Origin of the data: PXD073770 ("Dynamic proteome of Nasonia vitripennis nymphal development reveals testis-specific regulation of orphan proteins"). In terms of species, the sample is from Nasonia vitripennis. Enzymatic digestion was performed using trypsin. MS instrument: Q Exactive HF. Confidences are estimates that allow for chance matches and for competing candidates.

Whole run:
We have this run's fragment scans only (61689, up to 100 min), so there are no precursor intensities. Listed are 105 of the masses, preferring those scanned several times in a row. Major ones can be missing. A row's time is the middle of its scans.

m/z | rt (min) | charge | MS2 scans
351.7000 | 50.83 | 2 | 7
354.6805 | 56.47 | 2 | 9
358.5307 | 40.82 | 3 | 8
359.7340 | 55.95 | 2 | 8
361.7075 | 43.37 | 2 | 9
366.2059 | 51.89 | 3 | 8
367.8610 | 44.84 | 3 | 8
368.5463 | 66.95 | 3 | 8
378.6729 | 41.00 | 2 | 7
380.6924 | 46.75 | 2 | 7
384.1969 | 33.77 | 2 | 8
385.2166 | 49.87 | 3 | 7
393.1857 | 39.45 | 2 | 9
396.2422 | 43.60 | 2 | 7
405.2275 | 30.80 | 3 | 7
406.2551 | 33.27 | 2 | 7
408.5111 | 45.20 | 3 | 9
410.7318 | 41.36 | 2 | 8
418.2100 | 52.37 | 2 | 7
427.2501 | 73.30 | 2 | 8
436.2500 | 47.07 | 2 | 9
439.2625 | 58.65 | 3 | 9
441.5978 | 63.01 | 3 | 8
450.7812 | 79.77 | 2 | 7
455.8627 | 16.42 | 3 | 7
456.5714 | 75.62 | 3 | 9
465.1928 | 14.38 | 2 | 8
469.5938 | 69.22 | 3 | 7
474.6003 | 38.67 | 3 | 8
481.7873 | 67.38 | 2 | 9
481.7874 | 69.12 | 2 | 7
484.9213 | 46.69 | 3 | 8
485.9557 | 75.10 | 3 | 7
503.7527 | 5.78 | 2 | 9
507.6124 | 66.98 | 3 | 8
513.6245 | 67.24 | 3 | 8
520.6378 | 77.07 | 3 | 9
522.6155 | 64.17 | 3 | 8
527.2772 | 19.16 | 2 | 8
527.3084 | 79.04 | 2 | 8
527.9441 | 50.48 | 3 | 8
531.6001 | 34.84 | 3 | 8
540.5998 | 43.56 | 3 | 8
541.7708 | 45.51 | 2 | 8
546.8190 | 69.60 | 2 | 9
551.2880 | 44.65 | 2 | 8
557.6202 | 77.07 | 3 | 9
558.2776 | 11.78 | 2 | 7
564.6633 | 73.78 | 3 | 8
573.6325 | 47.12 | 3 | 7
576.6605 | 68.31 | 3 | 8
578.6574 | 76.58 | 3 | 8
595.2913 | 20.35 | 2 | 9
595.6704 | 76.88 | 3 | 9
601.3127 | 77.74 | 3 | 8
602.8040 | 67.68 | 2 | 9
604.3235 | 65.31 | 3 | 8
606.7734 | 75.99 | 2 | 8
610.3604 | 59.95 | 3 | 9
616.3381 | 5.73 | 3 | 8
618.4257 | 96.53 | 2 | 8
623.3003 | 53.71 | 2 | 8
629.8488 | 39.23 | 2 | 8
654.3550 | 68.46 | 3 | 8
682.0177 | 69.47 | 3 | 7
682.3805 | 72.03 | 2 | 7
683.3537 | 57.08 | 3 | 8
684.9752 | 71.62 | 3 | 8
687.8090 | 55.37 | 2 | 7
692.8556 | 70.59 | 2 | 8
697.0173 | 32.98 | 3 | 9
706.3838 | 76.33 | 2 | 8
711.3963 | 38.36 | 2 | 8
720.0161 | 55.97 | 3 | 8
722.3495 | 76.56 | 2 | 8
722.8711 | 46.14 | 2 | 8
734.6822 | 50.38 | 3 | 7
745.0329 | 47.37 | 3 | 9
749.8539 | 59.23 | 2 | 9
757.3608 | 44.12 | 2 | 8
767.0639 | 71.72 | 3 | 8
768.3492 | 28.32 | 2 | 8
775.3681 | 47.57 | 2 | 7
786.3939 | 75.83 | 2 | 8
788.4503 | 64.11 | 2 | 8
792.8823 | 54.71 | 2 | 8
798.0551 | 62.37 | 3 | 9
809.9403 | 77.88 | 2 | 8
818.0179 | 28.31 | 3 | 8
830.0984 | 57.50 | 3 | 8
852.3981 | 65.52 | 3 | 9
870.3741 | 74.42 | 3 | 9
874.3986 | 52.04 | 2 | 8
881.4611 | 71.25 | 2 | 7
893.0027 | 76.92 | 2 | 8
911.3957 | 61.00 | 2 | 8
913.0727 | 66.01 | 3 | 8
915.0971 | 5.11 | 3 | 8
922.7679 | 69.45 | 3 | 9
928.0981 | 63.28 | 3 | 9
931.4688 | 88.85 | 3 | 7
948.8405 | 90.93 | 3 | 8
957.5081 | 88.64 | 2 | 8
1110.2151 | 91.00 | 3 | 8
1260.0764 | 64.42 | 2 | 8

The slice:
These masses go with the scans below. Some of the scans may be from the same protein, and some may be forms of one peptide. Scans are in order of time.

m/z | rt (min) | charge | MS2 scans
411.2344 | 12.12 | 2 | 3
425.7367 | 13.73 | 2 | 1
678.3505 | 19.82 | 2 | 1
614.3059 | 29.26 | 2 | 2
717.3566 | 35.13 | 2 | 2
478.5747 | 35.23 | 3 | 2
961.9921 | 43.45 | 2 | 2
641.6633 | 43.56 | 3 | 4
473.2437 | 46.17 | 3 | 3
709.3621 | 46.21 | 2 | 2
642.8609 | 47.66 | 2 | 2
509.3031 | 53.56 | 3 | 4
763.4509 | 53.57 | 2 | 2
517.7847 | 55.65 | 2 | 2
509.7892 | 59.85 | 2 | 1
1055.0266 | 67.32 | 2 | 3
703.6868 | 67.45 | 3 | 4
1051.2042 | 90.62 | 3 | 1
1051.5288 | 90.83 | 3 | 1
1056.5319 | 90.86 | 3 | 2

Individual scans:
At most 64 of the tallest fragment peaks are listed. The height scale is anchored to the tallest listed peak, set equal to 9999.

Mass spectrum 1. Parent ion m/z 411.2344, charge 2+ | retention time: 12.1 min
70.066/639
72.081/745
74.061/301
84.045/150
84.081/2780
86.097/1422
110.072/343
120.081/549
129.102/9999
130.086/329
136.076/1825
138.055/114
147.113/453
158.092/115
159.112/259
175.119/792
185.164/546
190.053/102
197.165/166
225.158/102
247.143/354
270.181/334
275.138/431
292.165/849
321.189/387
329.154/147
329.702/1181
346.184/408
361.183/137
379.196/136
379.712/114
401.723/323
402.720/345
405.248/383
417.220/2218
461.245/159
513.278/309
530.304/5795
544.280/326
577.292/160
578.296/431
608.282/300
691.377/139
Peptide: YKLANGR - 0.99
Protein: Adenosylhomocysteinase (A0A7M6UV94)
Fragment assignments:
- 84.081: K-NH3 immonium
- 86.097: L/I immonium
- 136.076: Y immonium
- 158.092: y1-NH3
- 175.119: y1
- 275.138: b2-NH3
- 292.165: b2
- 321.189: y6-NH3^2
- 329.154: y3-NH3
- 329.702: y6^2
- 346.184: y3
- 402.720: precursor-NH3^2
- 405.248: b3
- 417.220: y4
- 513.278: y5-NH3
- 530.304: y5

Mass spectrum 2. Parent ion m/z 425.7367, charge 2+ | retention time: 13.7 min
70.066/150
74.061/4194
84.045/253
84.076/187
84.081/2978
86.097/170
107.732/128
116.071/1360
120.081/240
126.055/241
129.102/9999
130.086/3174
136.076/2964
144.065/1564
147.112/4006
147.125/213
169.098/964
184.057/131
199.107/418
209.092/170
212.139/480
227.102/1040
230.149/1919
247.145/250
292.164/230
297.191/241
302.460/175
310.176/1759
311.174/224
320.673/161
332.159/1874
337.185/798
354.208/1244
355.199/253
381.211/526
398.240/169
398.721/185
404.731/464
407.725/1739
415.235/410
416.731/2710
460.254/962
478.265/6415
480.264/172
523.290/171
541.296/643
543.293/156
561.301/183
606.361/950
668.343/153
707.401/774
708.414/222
Peptide: (+42.01)-TTKPAYK - 0.99
Protein: Adenosylhomocysteinase (A0A7M6UV94)
Fragment assignments:
- 70.066: P immonium
- 74.061: T immonium
- 84.081: K-NH3 immonium
- 116.071: a1
- 129.102: y1-H2O
- 130.086: y1-NH3
- 136.076: Y immonium
- 144.065: b1
- 147.112: y1
- 169.098: int PA
- 212.139: int TK-H2O
- 227.102: b2-H2O
- 230.149: int TK
- 292.164: y2-H2O
- 297.191: int KPA
- 310.176: y2
- 332.159: int PAY
- 354.208: y6^2
- 355.199: b3-H2O
- 381.211: y3
- 398.240: int TKPA
- 416.731: precursor-H2O^2
- 460.254: y4-H2O
- 478.265: y4
- 523.290: b5-H2O
- 541.296: b5
- 606.361: y5
- 707.401: y6

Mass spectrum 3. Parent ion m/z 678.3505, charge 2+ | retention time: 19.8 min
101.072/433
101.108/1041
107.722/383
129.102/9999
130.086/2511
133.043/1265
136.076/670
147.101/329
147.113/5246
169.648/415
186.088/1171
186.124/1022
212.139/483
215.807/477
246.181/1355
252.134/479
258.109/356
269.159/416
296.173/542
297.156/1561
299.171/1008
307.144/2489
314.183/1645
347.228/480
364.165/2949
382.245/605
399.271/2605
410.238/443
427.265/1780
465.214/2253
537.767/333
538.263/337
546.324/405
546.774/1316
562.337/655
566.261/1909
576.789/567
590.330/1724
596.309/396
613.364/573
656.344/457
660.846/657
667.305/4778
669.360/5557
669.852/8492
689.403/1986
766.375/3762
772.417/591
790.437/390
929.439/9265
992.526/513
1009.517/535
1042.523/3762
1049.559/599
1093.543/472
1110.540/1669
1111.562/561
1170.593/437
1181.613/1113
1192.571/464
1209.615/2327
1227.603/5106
Peptide: KGQIYVTTTGC(+57.02)K - 0.99
Protein: Adenosylhomocysteinase (A0A7M6UV94)
Fragment assignments:
- 101.072: Q immonium
- 101.108: a1
- 129.102: y1-H2O
- 130.086: y1-NH3
- 133.043: C(cam) immonium
- 136.076: Y immonium
- 147.113: y1
- 186.088: int GQ
- 186.124: b2
- 296.173: b3-H2O
- 297.156: b3-NH3
- 299.171: int GQI
- 307.144: y2
- 314.183: b3
- 364.165: y3
- 399.271: a4
- 410.238: b4-NH3
- 427.265: b4
- 465.214: y4
- 562.337: a5
- 566.261: y5
- 576.789: y10-H2O^2
- 590.330: b5
- 667.305: y6
- 689.403: b6
- 766.375: y7
- 790.437: b7
- 929.439: y8
- 1042.523: y9
- 1049.559: b10
- 1170.593: y10
- 1192.571: b11-NH3
- 1227.603: y11
Probably mixed in: QEIGRPEAGATVK/2 at m/z 678.36, with y2 246.181, b2 258.109, y3 347.228, y6 546.324, y8 772.417, b12 1209.615

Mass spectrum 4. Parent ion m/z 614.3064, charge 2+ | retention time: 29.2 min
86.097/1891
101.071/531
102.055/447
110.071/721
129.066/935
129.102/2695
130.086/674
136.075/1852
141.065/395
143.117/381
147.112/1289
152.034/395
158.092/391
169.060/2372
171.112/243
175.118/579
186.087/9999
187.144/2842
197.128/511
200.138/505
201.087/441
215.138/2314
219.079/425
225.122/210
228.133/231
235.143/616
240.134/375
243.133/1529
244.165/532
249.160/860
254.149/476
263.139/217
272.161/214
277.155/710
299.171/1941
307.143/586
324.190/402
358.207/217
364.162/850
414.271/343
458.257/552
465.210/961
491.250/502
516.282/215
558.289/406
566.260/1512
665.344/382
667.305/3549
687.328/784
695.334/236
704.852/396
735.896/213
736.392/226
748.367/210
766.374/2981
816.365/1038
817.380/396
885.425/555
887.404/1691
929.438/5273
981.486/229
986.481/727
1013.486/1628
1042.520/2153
Relative to scan 3, the neutral mass is about 128.09 Da lighter. Shared peaks include scan 3's y2, y3, y4, y5, y6, y7, y8 and y9. Shifted by that mass: that scan's b4 to 299.171 (b3 here).
Peptide: GQIYVTTTGC(+57.02)K - 0.99
Protein: Adenosylhomocysteinase (A0A7M6UV94)
Fragment assignments:
- 86.097: L/I immonium
- 101.071: Q immonium
- 129.102: y1-H2O
- 130.086: y1-NH3
- 136.075: Y immonium
- 147.112: y1
- 158.092: a2
- 169.060: b2-NH3
- 186.087: b2
- 235.143: int YV-CO
- 249.160: int IY-CO
- 263.139: int YV
- 277.155: int IY
- 299.171: b3
- 307.143: y2
- 364.162: y3
- 465.210: y4
- 566.260: y5
- 667.305: y6
- 748.367: y7-H2O
- 766.374: y7
- 929.438: y8
- 1042.520: y9
Probably mixed in: ELVAEEAENPK/2 at m/z 614.81, with b2 243.133, y2 244.165, y3 358.207, y5 558.289, y6 687.328, y7 816.365, y8 887.404, y9 986.481

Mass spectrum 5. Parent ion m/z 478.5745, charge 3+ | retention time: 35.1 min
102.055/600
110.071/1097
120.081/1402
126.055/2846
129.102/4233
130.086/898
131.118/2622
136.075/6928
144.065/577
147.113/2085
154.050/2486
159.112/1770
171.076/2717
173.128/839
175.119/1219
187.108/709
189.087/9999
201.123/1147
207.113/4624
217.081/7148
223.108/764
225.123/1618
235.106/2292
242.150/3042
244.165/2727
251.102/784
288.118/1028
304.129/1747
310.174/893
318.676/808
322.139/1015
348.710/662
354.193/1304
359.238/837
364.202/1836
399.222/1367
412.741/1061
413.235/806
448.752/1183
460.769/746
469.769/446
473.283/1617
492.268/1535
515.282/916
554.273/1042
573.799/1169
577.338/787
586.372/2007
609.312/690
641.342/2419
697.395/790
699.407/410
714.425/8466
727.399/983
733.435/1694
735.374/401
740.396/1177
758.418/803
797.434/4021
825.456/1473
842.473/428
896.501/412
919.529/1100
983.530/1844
Peptide: SEAYSVGVHM(+15.99)LPK - 0.99
Protein: Adenosylhomocysteinase (A0A7M6UV94)
Fragment assignments:
- 102.055: E immonium
- 110.071: H immonium
- 129.102: y1-H2O
- 130.086: y1-NH3
- 136.075: Y immonium
- 147.113: y1
- 189.087: a2
- 217.081: b2
- 244.165: y2
- 288.118: b3
- 304.129: int AYS-H2O
- 322.139: int AYS
- 399.222: y7^2
- 448.752: y8^2
- 492.268: y9^2
- 573.799: y10^2
- 609.312: y11^2
- 641.342: y5
- 733.435: y7-CH4SO
- 797.434: y7
- 896.501: y8
- 919.529: y9-CH4SO
- 983.530: y9

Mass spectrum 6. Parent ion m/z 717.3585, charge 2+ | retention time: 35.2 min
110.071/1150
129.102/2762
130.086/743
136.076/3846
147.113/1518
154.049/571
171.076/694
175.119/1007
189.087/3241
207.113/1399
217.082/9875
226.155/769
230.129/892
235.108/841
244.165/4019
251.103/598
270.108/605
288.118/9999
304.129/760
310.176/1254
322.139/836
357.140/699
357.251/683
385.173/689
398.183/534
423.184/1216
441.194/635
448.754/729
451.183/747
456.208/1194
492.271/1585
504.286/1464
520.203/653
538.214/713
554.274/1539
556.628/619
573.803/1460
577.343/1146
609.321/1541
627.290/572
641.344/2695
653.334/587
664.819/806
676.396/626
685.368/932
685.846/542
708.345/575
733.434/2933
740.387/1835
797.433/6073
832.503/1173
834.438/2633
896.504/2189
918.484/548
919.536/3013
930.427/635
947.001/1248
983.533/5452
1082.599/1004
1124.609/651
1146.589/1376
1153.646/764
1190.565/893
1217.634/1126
The same neutral mass as scan 5, at another charge and at about the same time. Recurring here: scan 5's y5, y7, y8, y8^2, y9, y9^2, y10^2 and y11^2.
Peptide: SEAYSVGVHM(+15.99)LPK - 0.99
Protein: Adenosylhomocysteinase (A0A7M6UV94)
Fragment assignments:
- 110.071: H immonium
- 129.102: y1-H2O
- 130.086: y1-NH3
- 136.076: Y immonium
- 147.113: y1
- 189.087: a2
- 207.113: int AY-CO
- 217.082: b2
- 226.155: y2-H2O
- 235.108: int AY
- 244.165: y2
- 251.103: int YS
- 270.108: b3-H2O
- 288.118: b3
- 304.129: int AYS-H2O
- 322.139: int AYS
- 357.251: y3
- 398.183: int HM(+15.99)L
- 423.184: a4
- 441.194: int GVHM(+15.99)
- 448.754: y8^2
- 451.183: b4
- 492.271: y9^2
- 504.286: y4
- 520.203: b5-H2O
- 538.214: b5
- 573.803: y10^2
- 577.343: y5-CH4SO
- 609.321: y11^2
- 641.344: y5
- 733.434: y7-CH4SO
- 797.433: y7
- 832.503: y8-CH4SO
- 896.504: y8
- 919.536: y9-CH4SO
- 930.427: b9
- 983.533: y9
- 1082.599: y10-CH4SO
- 1146.589: y10
- 1217.634: y11

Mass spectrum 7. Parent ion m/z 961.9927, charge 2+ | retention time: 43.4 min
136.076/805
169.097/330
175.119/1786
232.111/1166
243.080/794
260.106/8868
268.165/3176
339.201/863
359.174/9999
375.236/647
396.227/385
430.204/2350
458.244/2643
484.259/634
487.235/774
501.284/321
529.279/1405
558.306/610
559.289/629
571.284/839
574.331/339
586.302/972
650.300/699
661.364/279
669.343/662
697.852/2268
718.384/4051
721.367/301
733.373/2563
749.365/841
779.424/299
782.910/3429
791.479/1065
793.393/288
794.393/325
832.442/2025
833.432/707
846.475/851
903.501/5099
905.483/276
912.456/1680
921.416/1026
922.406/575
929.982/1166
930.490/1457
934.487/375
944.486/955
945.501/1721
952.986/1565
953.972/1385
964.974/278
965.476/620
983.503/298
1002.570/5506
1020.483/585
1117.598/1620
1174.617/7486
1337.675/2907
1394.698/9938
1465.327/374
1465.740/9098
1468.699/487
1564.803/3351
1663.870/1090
Peptide: VC(+57.02)VVAGYGDVGKGSAQSLR - 0.99
Protein: Adenosylhomocysteinase (A0A7M6UV94)
Fragment assignments:
- 136.076: Y immonium
- 175.119: y1
- 232.111: a2
- 260.106: b2
- 359.174: b3
- 375.236: y3
- 458.244: b4
- 501.284: a5
- 529.279: b5
- 558.306: a6
- 574.331: y5
- 586.302: b6
- 661.364: y6
- 669.343: y13^2
- 697.852: y14^2
- 718.384: y7
- 721.367: a7
- 733.373: y15^2
- 749.365: b7
- 782.910: y16^2
- 832.442: y17^2
- 846.475: y8
- 903.501: y9
- 912.456: y18^2
- 921.416: b9
- 952.986: precursor-H2O^2
- 1002.570: y10
- 1020.483: b10
- 1117.598: y11
- 1174.617: y12
- 1337.675: y13
- 1394.698: y14
- 1465.740: y15
- 1564.803: y16
- 1663.870: y17

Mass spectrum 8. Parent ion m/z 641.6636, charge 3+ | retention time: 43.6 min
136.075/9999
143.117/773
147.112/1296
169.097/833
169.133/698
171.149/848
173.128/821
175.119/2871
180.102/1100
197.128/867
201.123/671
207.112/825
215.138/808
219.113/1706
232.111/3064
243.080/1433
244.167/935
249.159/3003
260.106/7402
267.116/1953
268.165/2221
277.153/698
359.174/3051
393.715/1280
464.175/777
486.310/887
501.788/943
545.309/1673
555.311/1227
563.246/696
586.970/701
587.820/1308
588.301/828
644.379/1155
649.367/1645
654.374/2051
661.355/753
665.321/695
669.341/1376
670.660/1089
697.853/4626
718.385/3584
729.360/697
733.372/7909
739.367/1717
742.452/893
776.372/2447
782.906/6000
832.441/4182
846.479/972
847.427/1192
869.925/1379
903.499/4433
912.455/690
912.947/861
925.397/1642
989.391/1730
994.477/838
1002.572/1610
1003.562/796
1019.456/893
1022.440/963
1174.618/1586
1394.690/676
The same neutral mass as scan 7, at another charge and at about the same time. The peaks in common include scan 7's y12, y13^2, y14, y14^2, y15^2, y16^2, y17^2 and y18^2.
Peptide: VC(+57.02)VVAGYGDVGKGSAQSLR - 0.99
Protein: Adenosylhomocysteinase (A0A7M6UV94)
Fragment assignments:
- 136.075: Y immonium
- 173.128: int SL-CO
- 175.119: y1
- 201.123: int SL
- 232.111: a2
- 260.106: b2
- 359.174: b3
- 501.788: y10^2
- 669.341: y13^2
- 697.853: y14^2
- 718.385: y7
- 733.372: y15^2
- 782.906: y16^2
- 832.441: y17^2
- 846.479: y8
- 903.499: y9
- 912.455: y18^2
- 1002.572: y10
- 1174.618: y12
- 1394.690: y14

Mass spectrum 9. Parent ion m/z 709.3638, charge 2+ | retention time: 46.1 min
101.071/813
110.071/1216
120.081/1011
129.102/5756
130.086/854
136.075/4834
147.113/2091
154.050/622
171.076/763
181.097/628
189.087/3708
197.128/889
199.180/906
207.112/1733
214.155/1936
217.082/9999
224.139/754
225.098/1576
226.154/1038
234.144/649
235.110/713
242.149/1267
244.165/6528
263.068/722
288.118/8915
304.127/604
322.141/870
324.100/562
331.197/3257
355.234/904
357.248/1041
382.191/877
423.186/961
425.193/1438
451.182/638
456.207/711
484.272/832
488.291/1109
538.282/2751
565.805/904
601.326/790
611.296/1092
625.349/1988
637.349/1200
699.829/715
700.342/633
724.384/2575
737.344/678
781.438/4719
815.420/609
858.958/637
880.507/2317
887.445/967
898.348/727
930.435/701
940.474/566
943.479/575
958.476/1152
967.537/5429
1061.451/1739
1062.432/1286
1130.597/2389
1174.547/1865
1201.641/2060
Relative to scan 5, this peptide measures about 15.99 Da lighter. The peaks in common include that scan's b2, b3, y1 and y2. Shifted by that mass, divided by the ion's charge: scan 5's y5 to 625.349, y7 to 781.438, y8 to 880.507, y9 to 967.537, y9^2 to 484.272.
Peptide: SEAYSVGVHMLPK - 0.99
Protein: Adenosylhomocysteinase (A0A7M6UV94)
Fragment assignments:
- 110.071: H immonium
- 129.102: y1-H2O
- 130.086: y1-NH3
- 136.075: Y immonium
- 147.113: y1
- 189.087: a2
- 217.082: b2
- 226.154: y2-H2O
- 244.165: y2
- 288.118: b3
- 304.127: int AYS-H2O
- 322.141: int AYS
- 357.248: y3
- 382.191: int HML
- 423.186: a4
- 425.193: int GVHM
- 451.182: b4
- 484.272: y9^2
- 488.291: y4
- 565.805: y10^2
- 601.326: y11^2
- 625.349: y5
- 781.438: y7
- 880.507: y8
- 930.435: b9
- 967.537: y9
- 1130.597: y10
- 1174.547: b11
- 1201.641: y11

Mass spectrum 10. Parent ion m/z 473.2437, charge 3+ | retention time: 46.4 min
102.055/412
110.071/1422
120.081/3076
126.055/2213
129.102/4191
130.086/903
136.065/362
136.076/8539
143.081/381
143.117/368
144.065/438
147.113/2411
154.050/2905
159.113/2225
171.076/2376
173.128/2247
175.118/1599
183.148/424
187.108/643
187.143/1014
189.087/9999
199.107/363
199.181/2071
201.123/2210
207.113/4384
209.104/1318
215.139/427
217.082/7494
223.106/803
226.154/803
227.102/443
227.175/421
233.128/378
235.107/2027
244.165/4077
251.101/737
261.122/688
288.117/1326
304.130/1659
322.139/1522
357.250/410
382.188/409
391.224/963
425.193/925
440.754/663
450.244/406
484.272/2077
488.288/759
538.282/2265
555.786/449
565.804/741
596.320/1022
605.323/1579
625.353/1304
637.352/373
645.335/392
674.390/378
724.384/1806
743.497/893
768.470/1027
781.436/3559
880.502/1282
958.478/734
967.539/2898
Same neutral mass as scan 9, in a different charge state and at about the same time. The peaks in common include scan 9's y3, y4, y5, y7, y8, y9, y9^2 and y10^2.
Peptide: SEAYSVGVHMLPK - 0.99
Protein: Adenosylhomocysteinase (A0A7M6UV94)
Fragment assignments:
- 102.055: E immonium
- 110.071: H immonium
- 129.102: y1-H2O
- 130.086: y1-NH3
- 136.076: Y immonium
- 147.113: y1
- 159.113: int SV-CO
- 187.108: int SV
- 189.087: a2
- 207.113: int AY-CO
- 217.082: b2
- 223.106: int YS-CO
- 226.154: y2-H2O
- 235.107: int AY
- 244.165: y2
- 251.101: int YS
- 288.117: b3
- 304.130: int AYS-H2O
- 322.139: int AYS
- 357.250: y3
- 382.188: int HML
- 391.224: y7^2
- 425.193: int GVHM
- 440.754: y8^2
- 484.272: y9^2
- 488.288: y4
- 565.804: y10^2
- 625.353: y5
- 781.436: y7
- 880.502: y8
- 967.539: y9

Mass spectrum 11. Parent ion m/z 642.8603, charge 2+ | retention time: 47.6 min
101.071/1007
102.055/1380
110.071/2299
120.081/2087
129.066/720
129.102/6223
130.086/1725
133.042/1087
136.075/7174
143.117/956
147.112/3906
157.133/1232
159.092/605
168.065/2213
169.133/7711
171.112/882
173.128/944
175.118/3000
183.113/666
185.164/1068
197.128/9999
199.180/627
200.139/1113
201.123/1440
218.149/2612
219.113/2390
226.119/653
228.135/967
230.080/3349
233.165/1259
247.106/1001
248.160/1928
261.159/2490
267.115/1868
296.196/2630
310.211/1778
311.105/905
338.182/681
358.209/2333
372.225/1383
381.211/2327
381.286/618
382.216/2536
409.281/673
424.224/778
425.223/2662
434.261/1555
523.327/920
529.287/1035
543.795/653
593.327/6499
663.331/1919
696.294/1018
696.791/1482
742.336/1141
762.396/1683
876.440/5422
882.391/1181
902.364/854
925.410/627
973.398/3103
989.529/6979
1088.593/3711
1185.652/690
Peptide: VPVINVNDSVTK - 0.99
Protein: Adenosylhomocysteinase (A0A7M6UV94)
Fragment assignments:
- 129.102: y1-H2O
- 130.086: y1-NH3
- 147.112: y1
- 169.133: a2
- 173.128: int VT-CO
- 183.113: int VT-H2O
- 197.128: b2
- 200.139: int IN-CO
- 201.123: int VT
- 228.135: int IN
- 248.160: y2
- 296.196: b3
- 310.211: int PVI
- 381.286: a4
- 409.281: b4
- 434.261: y4
- 523.327: b5
- 593.327: y11^2
- 663.331: y6
- 762.396: y7
- 876.440: y8
- 989.529: y9
- 1088.593: y10
- 1185.652: y11

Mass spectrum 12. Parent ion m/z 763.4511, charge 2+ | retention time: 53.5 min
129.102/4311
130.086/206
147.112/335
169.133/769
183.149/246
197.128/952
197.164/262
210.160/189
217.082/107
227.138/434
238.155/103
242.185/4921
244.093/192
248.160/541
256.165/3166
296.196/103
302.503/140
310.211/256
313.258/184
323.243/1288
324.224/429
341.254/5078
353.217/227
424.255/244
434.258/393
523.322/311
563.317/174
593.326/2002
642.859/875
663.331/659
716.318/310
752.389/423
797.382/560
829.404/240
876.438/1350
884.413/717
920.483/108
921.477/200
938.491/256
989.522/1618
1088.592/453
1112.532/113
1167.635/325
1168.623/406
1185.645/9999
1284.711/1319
Compared with scan 11, the neutral mass is about 241.18 Da heavier. Recurring here: scan 11's y2, y4, y6, y8, y9, y10, y11 and y11^2.
Peptide: LKVPVINVNDSVTK - 0.99
Protein: Adenosylhomocysteinase (A0A7M6UV94)
Fragment assignments:
- 129.102: y1-H2O
- 130.086: y1-NH3
- 147.112: y1
- 169.133: int VP-CO
- 197.128: int VP
- 242.185: b2
- 248.160: y2
- 296.196: int VPV
- 310.211: int PVI
- 313.258: a3
- 323.243: b3-H2O
- 324.224: b3-NH3
- 341.254: b3
- 424.255: int PVIN
- 434.258: y4
- 523.322: int PVINV
- 593.326: y11^2
- 642.859: y12^2
- 663.331: y6
- 876.438: y8
- 989.522: y9
- 1088.592: y10
- 1167.635: y11-H2O
- 1168.623: y11-NH3
- 1185.645: y11
- 1284.711: y12

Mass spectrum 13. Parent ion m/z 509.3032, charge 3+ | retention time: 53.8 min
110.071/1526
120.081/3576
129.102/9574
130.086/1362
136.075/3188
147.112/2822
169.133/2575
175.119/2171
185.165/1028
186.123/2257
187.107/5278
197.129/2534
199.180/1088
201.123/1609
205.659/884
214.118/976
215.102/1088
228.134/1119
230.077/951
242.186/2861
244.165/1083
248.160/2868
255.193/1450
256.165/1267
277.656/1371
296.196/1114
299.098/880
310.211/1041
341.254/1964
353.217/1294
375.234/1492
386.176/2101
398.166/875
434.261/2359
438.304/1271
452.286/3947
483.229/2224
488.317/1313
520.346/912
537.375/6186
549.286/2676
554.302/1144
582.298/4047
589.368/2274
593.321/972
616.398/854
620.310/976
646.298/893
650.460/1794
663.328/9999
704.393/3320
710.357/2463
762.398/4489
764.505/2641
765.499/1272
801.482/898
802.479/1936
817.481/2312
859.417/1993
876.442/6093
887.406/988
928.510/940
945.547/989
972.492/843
Same neutral mass as scan 12, in a different charge state and at about the same time. The peaks in common include that scan's b2, b3, y1, y2, y4, y6, y8 and y11^2.
Peptide: LKVPVINVNDSVTK - 0.99
Protein: Adenosylhomocysteinase (A0A7M6UV94)
Fragment assignments:
- 129.102: y1-H2O
- 130.086: y1-NH3
- 147.112: y1
- 242.186: b2
- 248.160: y2
- 296.196: int VPV
- 310.211: int PVI
- 341.254: b3
- 434.261: y4
- 438.304: b4
- 520.346: b5-NH3
- 537.375: b5
- 549.286: y5
- 593.321: y11^2
- 646.298: y6-NH3
- 650.460: b6
- 663.328: y6
- 762.398: y7
- 764.505: b7
- 859.417: y8-NH3
- 876.442: y8
- 972.492: y9-NH3
Probably mixed in: NRDPVQLDTLSLR/3 at m/z 509.61, with y1 175.119, y3 375.234, b3 386.176, b4 483.229, y4 488.317, b5 582.298, y5 589.368, y6 704.393, b6 710.357, y7 817.481

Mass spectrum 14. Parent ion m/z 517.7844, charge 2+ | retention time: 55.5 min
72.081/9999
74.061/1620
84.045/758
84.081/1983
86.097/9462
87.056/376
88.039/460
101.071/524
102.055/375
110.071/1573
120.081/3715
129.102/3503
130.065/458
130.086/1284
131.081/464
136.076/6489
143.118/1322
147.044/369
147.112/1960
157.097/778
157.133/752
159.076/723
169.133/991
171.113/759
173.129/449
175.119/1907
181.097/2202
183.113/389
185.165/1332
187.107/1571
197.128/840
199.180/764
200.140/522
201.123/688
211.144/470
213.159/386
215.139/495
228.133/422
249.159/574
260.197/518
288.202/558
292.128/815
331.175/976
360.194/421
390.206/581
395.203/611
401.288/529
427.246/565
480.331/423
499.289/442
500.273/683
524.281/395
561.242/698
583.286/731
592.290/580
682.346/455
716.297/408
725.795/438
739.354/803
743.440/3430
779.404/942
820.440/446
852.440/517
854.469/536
Peptide: VGVPVYAW(+15.99)K - 0.65; else anything else - 0.35
Protein: Adenosylhomocysteinase (A0A7M6UV94), if the peptide is right
Fragment assignments:
- 72.081: V immonium
- 84.081: K-NH3 immonium
- 129.102: a2
- 130.086: y1-NH3
- 136.076: Y immonium
- 147.112: y1
- 157.097: b2
- 331.175: y2-H2O
- 390.206: y6^2
- 583.286: y4
- 682.346: y5
- 779.404: y6

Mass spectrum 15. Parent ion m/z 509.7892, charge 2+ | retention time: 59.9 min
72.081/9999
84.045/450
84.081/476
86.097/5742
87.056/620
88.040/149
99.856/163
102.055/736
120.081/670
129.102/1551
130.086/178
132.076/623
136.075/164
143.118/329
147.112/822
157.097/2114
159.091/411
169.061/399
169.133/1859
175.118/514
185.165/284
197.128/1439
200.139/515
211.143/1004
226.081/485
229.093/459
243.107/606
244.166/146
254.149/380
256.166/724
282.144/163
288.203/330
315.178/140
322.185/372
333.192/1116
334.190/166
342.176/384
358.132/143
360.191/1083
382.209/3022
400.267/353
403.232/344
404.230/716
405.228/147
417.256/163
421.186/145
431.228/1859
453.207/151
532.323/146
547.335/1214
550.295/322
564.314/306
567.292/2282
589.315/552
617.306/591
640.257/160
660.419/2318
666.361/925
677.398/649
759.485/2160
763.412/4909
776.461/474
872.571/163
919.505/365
Peptide: VGVPVYAWK - 0.99
Protein: Adenosylhomocysteinase (A0A7M6UV94)
Fragment assignments:
- 72.081: V immonium
- 84.081: K-NH3 immonium
- 129.102: a2
- 130.086: y1-NH3
- 136.075: Y immonium
- 147.112: y1
- 157.097: b2
- 159.091: W immonium
- 169.133: int VP-CO
- 197.128: int VP
- 254.149: int GVP
- 256.166: b3
- 315.178: y2-H2O
- 333.192: y2
- 360.191: int PVY
- 382.209: y6^2
- 404.230: y3
- 421.186: int YAW
- 431.228: int PVYA
- 567.292: y4
- 617.306: int PVYAW
- 666.361: y5
- 763.412: y6
- 919.505: y8

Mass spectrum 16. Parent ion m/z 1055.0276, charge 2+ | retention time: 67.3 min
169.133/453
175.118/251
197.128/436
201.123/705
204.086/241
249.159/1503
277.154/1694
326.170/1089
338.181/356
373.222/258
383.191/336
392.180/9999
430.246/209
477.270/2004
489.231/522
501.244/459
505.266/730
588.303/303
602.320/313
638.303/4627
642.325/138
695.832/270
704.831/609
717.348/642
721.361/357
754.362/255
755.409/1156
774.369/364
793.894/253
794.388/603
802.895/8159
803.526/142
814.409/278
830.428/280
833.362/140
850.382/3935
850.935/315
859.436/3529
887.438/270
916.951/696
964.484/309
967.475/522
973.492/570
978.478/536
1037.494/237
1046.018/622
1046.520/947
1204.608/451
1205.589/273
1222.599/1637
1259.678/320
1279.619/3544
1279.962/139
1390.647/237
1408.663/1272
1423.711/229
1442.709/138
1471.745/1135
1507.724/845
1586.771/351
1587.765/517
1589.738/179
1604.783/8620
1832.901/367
Peptide: YLDIPVEGPFKPDHYRY - 0.99
Protein: Adenosylhomocysteinase (A0A7M6UV94)
Fragment assignments:
- 169.133: int PV-CO
- 197.128: int PV
- 249.159: a2
- 277.154: b2
- 326.170: int DIP
- 338.181: y2
- 373.222: int PFK
- 383.191: int PVEG
- 392.180: b3
- 430.246: int GPFK
- 477.270: a4
- 501.244: y3
- 505.266: b4
- 602.320: b5
- 638.303: y4
- 695.832: y11-H2O^2
- 704.831: y11^2
- 754.362: y12^2
- 793.894: y13-H2O^2
- 794.388: y13-NH3^2
- 802.895: y13^2
- 830.428: b7
- 833.362: y6-NH3
- 850.382: y6
- 859.436: y14^2
- 916.951: y15^2
- 964.484: b16^2
- 973.492: y16^2
- 978.478: y7
- 1046.018: precursor-H2O^2
- 1046.520: precursor-NH3^2
- 1222.599: y9
- 1279.619: y10
- 1390.647: y11-H2O
- 1408.663: y11
- 1471.745: b13
- 1507.724: y12
- 1586.771: y13-H2O
- 1587.765: y13-NH3
- 1604.783: y13
- 1832.901: y15

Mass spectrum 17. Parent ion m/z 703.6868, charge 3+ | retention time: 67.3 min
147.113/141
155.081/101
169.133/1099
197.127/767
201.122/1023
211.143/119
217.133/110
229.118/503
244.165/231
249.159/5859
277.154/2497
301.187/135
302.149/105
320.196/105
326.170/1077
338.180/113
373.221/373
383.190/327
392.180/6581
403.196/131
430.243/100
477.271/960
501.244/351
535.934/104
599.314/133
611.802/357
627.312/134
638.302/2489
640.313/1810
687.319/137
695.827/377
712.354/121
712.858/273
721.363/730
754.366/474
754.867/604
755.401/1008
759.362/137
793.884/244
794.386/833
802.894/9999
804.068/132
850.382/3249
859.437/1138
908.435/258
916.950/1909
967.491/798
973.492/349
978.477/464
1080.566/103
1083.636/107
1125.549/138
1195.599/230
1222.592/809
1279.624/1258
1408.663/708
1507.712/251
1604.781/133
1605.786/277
The same neutral mass as scan 16, in a different charge state and at about the same time. The peaks in common include scan 16's y10, y11, y12^2, y13, y13^2, y14^2, y15^2 and y16^2.
Peptide: YLDIPVEGPFKPDHYRY - 0.99
Protein: Adenosylhomocysteinase (A0A7M6UV94)
Fragment assignments:
- 155.081: int GP
- 169.133: int PV-CO
- 197.127: int PV
- 201.122: int LD-CO
- 211.143: int IP
- 229.118: int LD
- 249.159: a2
- 277.154: b2
- 302.149: int GPF
- 326.170: int DIP
- 338.180: y2
- 373.221: int PFK
- 383.190: int PVEG
- 392.180: b3
- 430.243: int GPFK
- 501.244: y3
- 611.802: y9^2
- 627.312: int PVEGPF
- 638.302: y4
- 640.313: y10^2
- 695.827: y11-H2O^2
- 754.366: y12^2
- 754.867: y12^2+i
- 793.884: y13-H2O^2
- 794.386: y13-NH3^2
- 802.894: y13^2
- 850.382: y6
- 859.437: y14^2
- 908.435: y15-NH3^2
- 916.950: y15^2
- 973.492: y16^2
- 978.477: y7
- 1125.549: y8
- 1222.592: y9
- 1279.624: y10
- 1408.663: y11
- 1604.781: y13

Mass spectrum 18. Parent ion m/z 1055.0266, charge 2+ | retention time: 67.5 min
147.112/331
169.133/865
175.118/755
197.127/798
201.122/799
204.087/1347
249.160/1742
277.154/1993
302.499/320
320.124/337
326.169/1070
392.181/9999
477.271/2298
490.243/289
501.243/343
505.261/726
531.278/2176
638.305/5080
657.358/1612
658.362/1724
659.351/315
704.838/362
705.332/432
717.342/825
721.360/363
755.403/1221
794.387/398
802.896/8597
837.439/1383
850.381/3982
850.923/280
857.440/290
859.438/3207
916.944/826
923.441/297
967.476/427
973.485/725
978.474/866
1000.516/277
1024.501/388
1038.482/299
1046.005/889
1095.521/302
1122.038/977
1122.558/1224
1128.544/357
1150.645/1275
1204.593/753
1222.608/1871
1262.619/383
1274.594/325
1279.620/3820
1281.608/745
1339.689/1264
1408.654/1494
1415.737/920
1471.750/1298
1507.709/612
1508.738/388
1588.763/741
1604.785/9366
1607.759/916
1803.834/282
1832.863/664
Same neutral mass as scan 17, at another charge and at about the same time. Shared peaks include that scan's y9, y10, y11, y13, y13^2, y14^2, y15^2 and y16^2.
Peptide: YLDIPVEGPFKPDHYRY - 0.99
Protein: Adenosylhomocysteinase (A0A7M6UV94)
Fragment assignments:
- 169.133: int PV-CO
- 197.127: int PV
- 249.160: a2
- 277.154: b2
- 326.169: int DIP
- 392.181: b3
- 477.271: a4
- 501.243: y3
- 505.261: b4
- 638.305: y4
- 704.838: y11^2
- 794.387: y13-NH3^2
- 802.896: y13^2
- 850.381: y6
- 850.923: y14-NH3^2
- 859.438: y14^2
- 916.944: y15^2
- 973.485: y16^2
- 978.474: y7
- 1046.005: precursor-H2O^2
- 1204.593: y9-H2O
- 1222.608: y9
- 1279.620: y10
- 1339.689: b12-NH3
- 1408.654: y11
- 1471.750: b13
- 1507.709: y12
- 1604.785: y13
- 1832.863: y15

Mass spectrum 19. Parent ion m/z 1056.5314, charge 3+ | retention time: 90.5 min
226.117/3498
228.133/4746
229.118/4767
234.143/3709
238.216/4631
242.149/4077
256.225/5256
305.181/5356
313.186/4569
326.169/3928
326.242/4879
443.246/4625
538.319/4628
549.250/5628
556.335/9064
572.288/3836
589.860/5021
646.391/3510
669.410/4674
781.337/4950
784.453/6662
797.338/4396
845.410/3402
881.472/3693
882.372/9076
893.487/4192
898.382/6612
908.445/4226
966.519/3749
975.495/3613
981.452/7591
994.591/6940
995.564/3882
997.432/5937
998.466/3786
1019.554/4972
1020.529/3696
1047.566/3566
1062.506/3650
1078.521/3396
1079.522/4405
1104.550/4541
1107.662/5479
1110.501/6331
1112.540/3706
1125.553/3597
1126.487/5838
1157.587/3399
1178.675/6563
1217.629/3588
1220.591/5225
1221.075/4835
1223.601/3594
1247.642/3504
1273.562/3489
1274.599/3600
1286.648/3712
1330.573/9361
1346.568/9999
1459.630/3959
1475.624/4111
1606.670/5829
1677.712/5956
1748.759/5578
Peptide: VLITEIDPIIALQAAM(+15.99)EGYEVTTMDEASK - 0.85; else VLITEIDPIIALQAAMEGYEVTTM(+15.99)DEASK - 0.10
These differ only in where the modification sits.
Protein: Adenosylhomocysteinase (A0A7M6UV94)
Fragment assignments, taking the likeliest candidate:
- 234.143: y2
- 305.181: y3
- 313.186: int ALQ
- 326.169: int IDP
- 326.242: b3
- 538.319: b5-H2O
- 549.250: y5
- 556.335: b5
- 669.410: b6
- 781.337: y7
- 784.453: b7
- 882.372: y8
- 981.452: y9
- 994.591: b9
- 1107.662: b10
- 1110.501: y10
- 1273.562: y11
- 1330.573: y12
- 1459.630: y13
- 1606.670: y14
- 1677.712: y15
- 1748.759: y16

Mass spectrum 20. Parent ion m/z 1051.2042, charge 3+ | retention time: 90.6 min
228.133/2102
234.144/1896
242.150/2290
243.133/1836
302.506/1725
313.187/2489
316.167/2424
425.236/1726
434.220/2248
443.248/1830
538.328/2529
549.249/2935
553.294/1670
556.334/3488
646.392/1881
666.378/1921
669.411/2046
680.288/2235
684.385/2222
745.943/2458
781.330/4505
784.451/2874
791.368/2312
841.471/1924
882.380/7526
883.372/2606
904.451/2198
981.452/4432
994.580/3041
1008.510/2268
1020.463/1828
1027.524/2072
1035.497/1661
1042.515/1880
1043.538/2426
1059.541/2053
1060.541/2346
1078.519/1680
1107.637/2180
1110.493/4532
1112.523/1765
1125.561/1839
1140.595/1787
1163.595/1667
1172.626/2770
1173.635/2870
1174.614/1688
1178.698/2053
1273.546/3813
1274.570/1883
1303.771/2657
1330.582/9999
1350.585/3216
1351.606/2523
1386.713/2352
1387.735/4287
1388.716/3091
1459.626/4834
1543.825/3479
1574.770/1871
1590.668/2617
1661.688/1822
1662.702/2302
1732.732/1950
Compared with scan 19, this peptide measures about 15.98 Da lighter. Recurring here: scan 19's y5, y7, y8, y9, y10, y11, y12 and y13. Shifted by that mass: that scan's y14 to 1590.668.
Peptide: VLITEIDPIIALQAAMEGYEVTTMDEASK - 0.90
Protein: Adenosylhomocysteinase (A0A7M6UV94)
Fragment assignments:
- 234.144: y2
- 242.150: int LQ
- 243.133: int EI
- 313.187: int ALQ
- 434.220: y4
- 538.328: b5-H2O
- 549.249: y5
- 556.334: b5
- 669.411: b6
- 680.288: y6
- 781.330: y7
- 784.451: b7
- 882.380: y8
- 981.452: y9
- 994.580: b9
- 1110.493: y10
- 1178.698: b11
- 1273.546: y11
- 1330.582: y12
- 1459.626: y13
- 1590.668: y14
- 1661.688: y15
- 1662.702: y15+i
- 1732.732: y16

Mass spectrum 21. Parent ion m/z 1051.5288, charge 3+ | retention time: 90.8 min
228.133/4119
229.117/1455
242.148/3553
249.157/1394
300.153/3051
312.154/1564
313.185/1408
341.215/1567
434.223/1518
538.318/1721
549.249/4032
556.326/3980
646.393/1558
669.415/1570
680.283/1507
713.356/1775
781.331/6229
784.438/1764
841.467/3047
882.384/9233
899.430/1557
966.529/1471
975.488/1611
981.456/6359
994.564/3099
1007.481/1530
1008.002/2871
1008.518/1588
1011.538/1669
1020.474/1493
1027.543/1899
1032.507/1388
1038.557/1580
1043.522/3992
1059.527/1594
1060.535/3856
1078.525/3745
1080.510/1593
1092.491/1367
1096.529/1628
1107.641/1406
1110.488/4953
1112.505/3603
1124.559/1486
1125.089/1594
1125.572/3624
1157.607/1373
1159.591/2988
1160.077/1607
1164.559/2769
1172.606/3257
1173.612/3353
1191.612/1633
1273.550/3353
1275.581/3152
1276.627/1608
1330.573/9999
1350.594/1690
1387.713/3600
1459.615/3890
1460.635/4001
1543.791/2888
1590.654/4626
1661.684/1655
Peptide: VLITEIDPIIALQAAMEGYEVTTMDEASK selected as M+1 - 0.80; else VLITEIDPIIALQ(+0.98)AAMEGYEVTTMDEASK - 0.15
Deamidation and a 13C precursor both add about 1 Da.
Protein: Adenosylhomocysteinase (A0A7M6UV94)
Fragment assignments, taking the likeliest candidate:
- 229.117: int ID
- 242.148: int LQ
- 313.185: int ALQ
- 434.223: y4
- 538.318: b5-H2O
- 549.249: y5
- 556.326: b5
- 669.415: b6
- 680.283: y6
- 781.331: y7
- 784.438: b7
- 882.384: y8
- 981.456: y9
- 994.564: b9
- 1092.491: y10-H2O
- 1107.641: b10
- 1110.488: y10
- 1273.550: y11
- 1330.573: y12
- 1459.615: y13
- 1590.654: y14
- 1661.684: y15

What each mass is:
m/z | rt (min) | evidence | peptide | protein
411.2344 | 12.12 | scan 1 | YKLANGR | Adenosylhomocysteinase (A0A7M6UV94)
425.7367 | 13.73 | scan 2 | (+42.01)-TTKPAYK | Adenosylhomocysteinase (A0A7M6UV94)
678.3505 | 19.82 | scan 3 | KGQIYVTTTGC(+57.02)K | Adenosylhomocysteinase (A0A7M6UV94)
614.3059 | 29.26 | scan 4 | GQIYVTTTGC(+57.02)K | Adenosylhomocysteinase (A0A7M6UV94)
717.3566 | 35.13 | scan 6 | SEAYSVGVHM(+15.99)LPK | Adenosylhomocysteinase (A0A7M6UV94)
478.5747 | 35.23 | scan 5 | SEAYSVGVHM(+15.99)LPK | Adenosylhomocysteinase (A0A7M6UV94)
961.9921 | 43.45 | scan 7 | VC(+57.02)VVAGYGDVGKGSAQSLR | Adenosylhomocysteinase (A0A7M6UV94)
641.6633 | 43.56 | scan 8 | VC(+57.02)VVAGYGDVGKGSAQSLR | Adenosylhomocysteinase (A0A7M6UV94)
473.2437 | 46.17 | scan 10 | SEAYSVGVHMLPK | Adenosylhomocysteinase (A0A7M6UV94)
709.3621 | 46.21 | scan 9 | SEAYSVGVHMLPK | Adenosylhomocysteinase (A0A7M6UV94)
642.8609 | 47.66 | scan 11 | VPVINVNDSVTK | Adenosylhomocysteinase (A0A7M6UV94)
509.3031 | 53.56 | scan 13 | LKVPVINVNDSVTK | Adenosylhomocysteinase (A0A7M6UV94)
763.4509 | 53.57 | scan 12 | LKVPVINVNDSVTK | Adenosylhomocysteinase (A0A7M6UV94)
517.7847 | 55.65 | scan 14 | VGVPVYAW(+15.99)K (uncertain) | Adenosylhomocysteinase (A0A7M6UV94), if the peptide is right
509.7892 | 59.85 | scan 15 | VGVPVYAWK | Adenosylhomocysteinase (A0A7M6UV94)
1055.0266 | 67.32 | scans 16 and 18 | YLDIPVEGPFKPDHYRY | Adenosylhomocysteinase (A0A7M6UV94)
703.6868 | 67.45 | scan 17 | YLDIPVEGPFKPDHYRY | Adenosylhomocysteinase (A0A7M6UV94)
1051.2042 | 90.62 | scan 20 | VLITEIDPIIALQAAMEGYEVTTMDEASK | Adenosylhomocysteinase (A0A7M6UV94)
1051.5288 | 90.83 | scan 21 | VLITEIDPIIALQAAMEGYEVTTMDEASK selected as M+1 (uncertain) | Adenosylhomocysteinase (A0A7M6UV94)
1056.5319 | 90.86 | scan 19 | VLITEIDPIIALQAAM(+15.99)EGYEVTTMDEASK (site uncertain) | Adenosylhomocysteinase (A0A7M6UV94)

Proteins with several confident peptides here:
- Scans 1, 2, 3, 4, 5, 6, 7, 8, 9, 10, 11, 12, 13, 15, 16, 17, 18, 19, 20 and 21: 11 peptides of Adenosylhomocysteinase (A0A7M6UV94). These scans cover residues 2-8, 95-103, 174-187, 216-234, 240-280, 329-335, 377-389 and 417-433 of its 433 residues. Scan 14 may belong here too.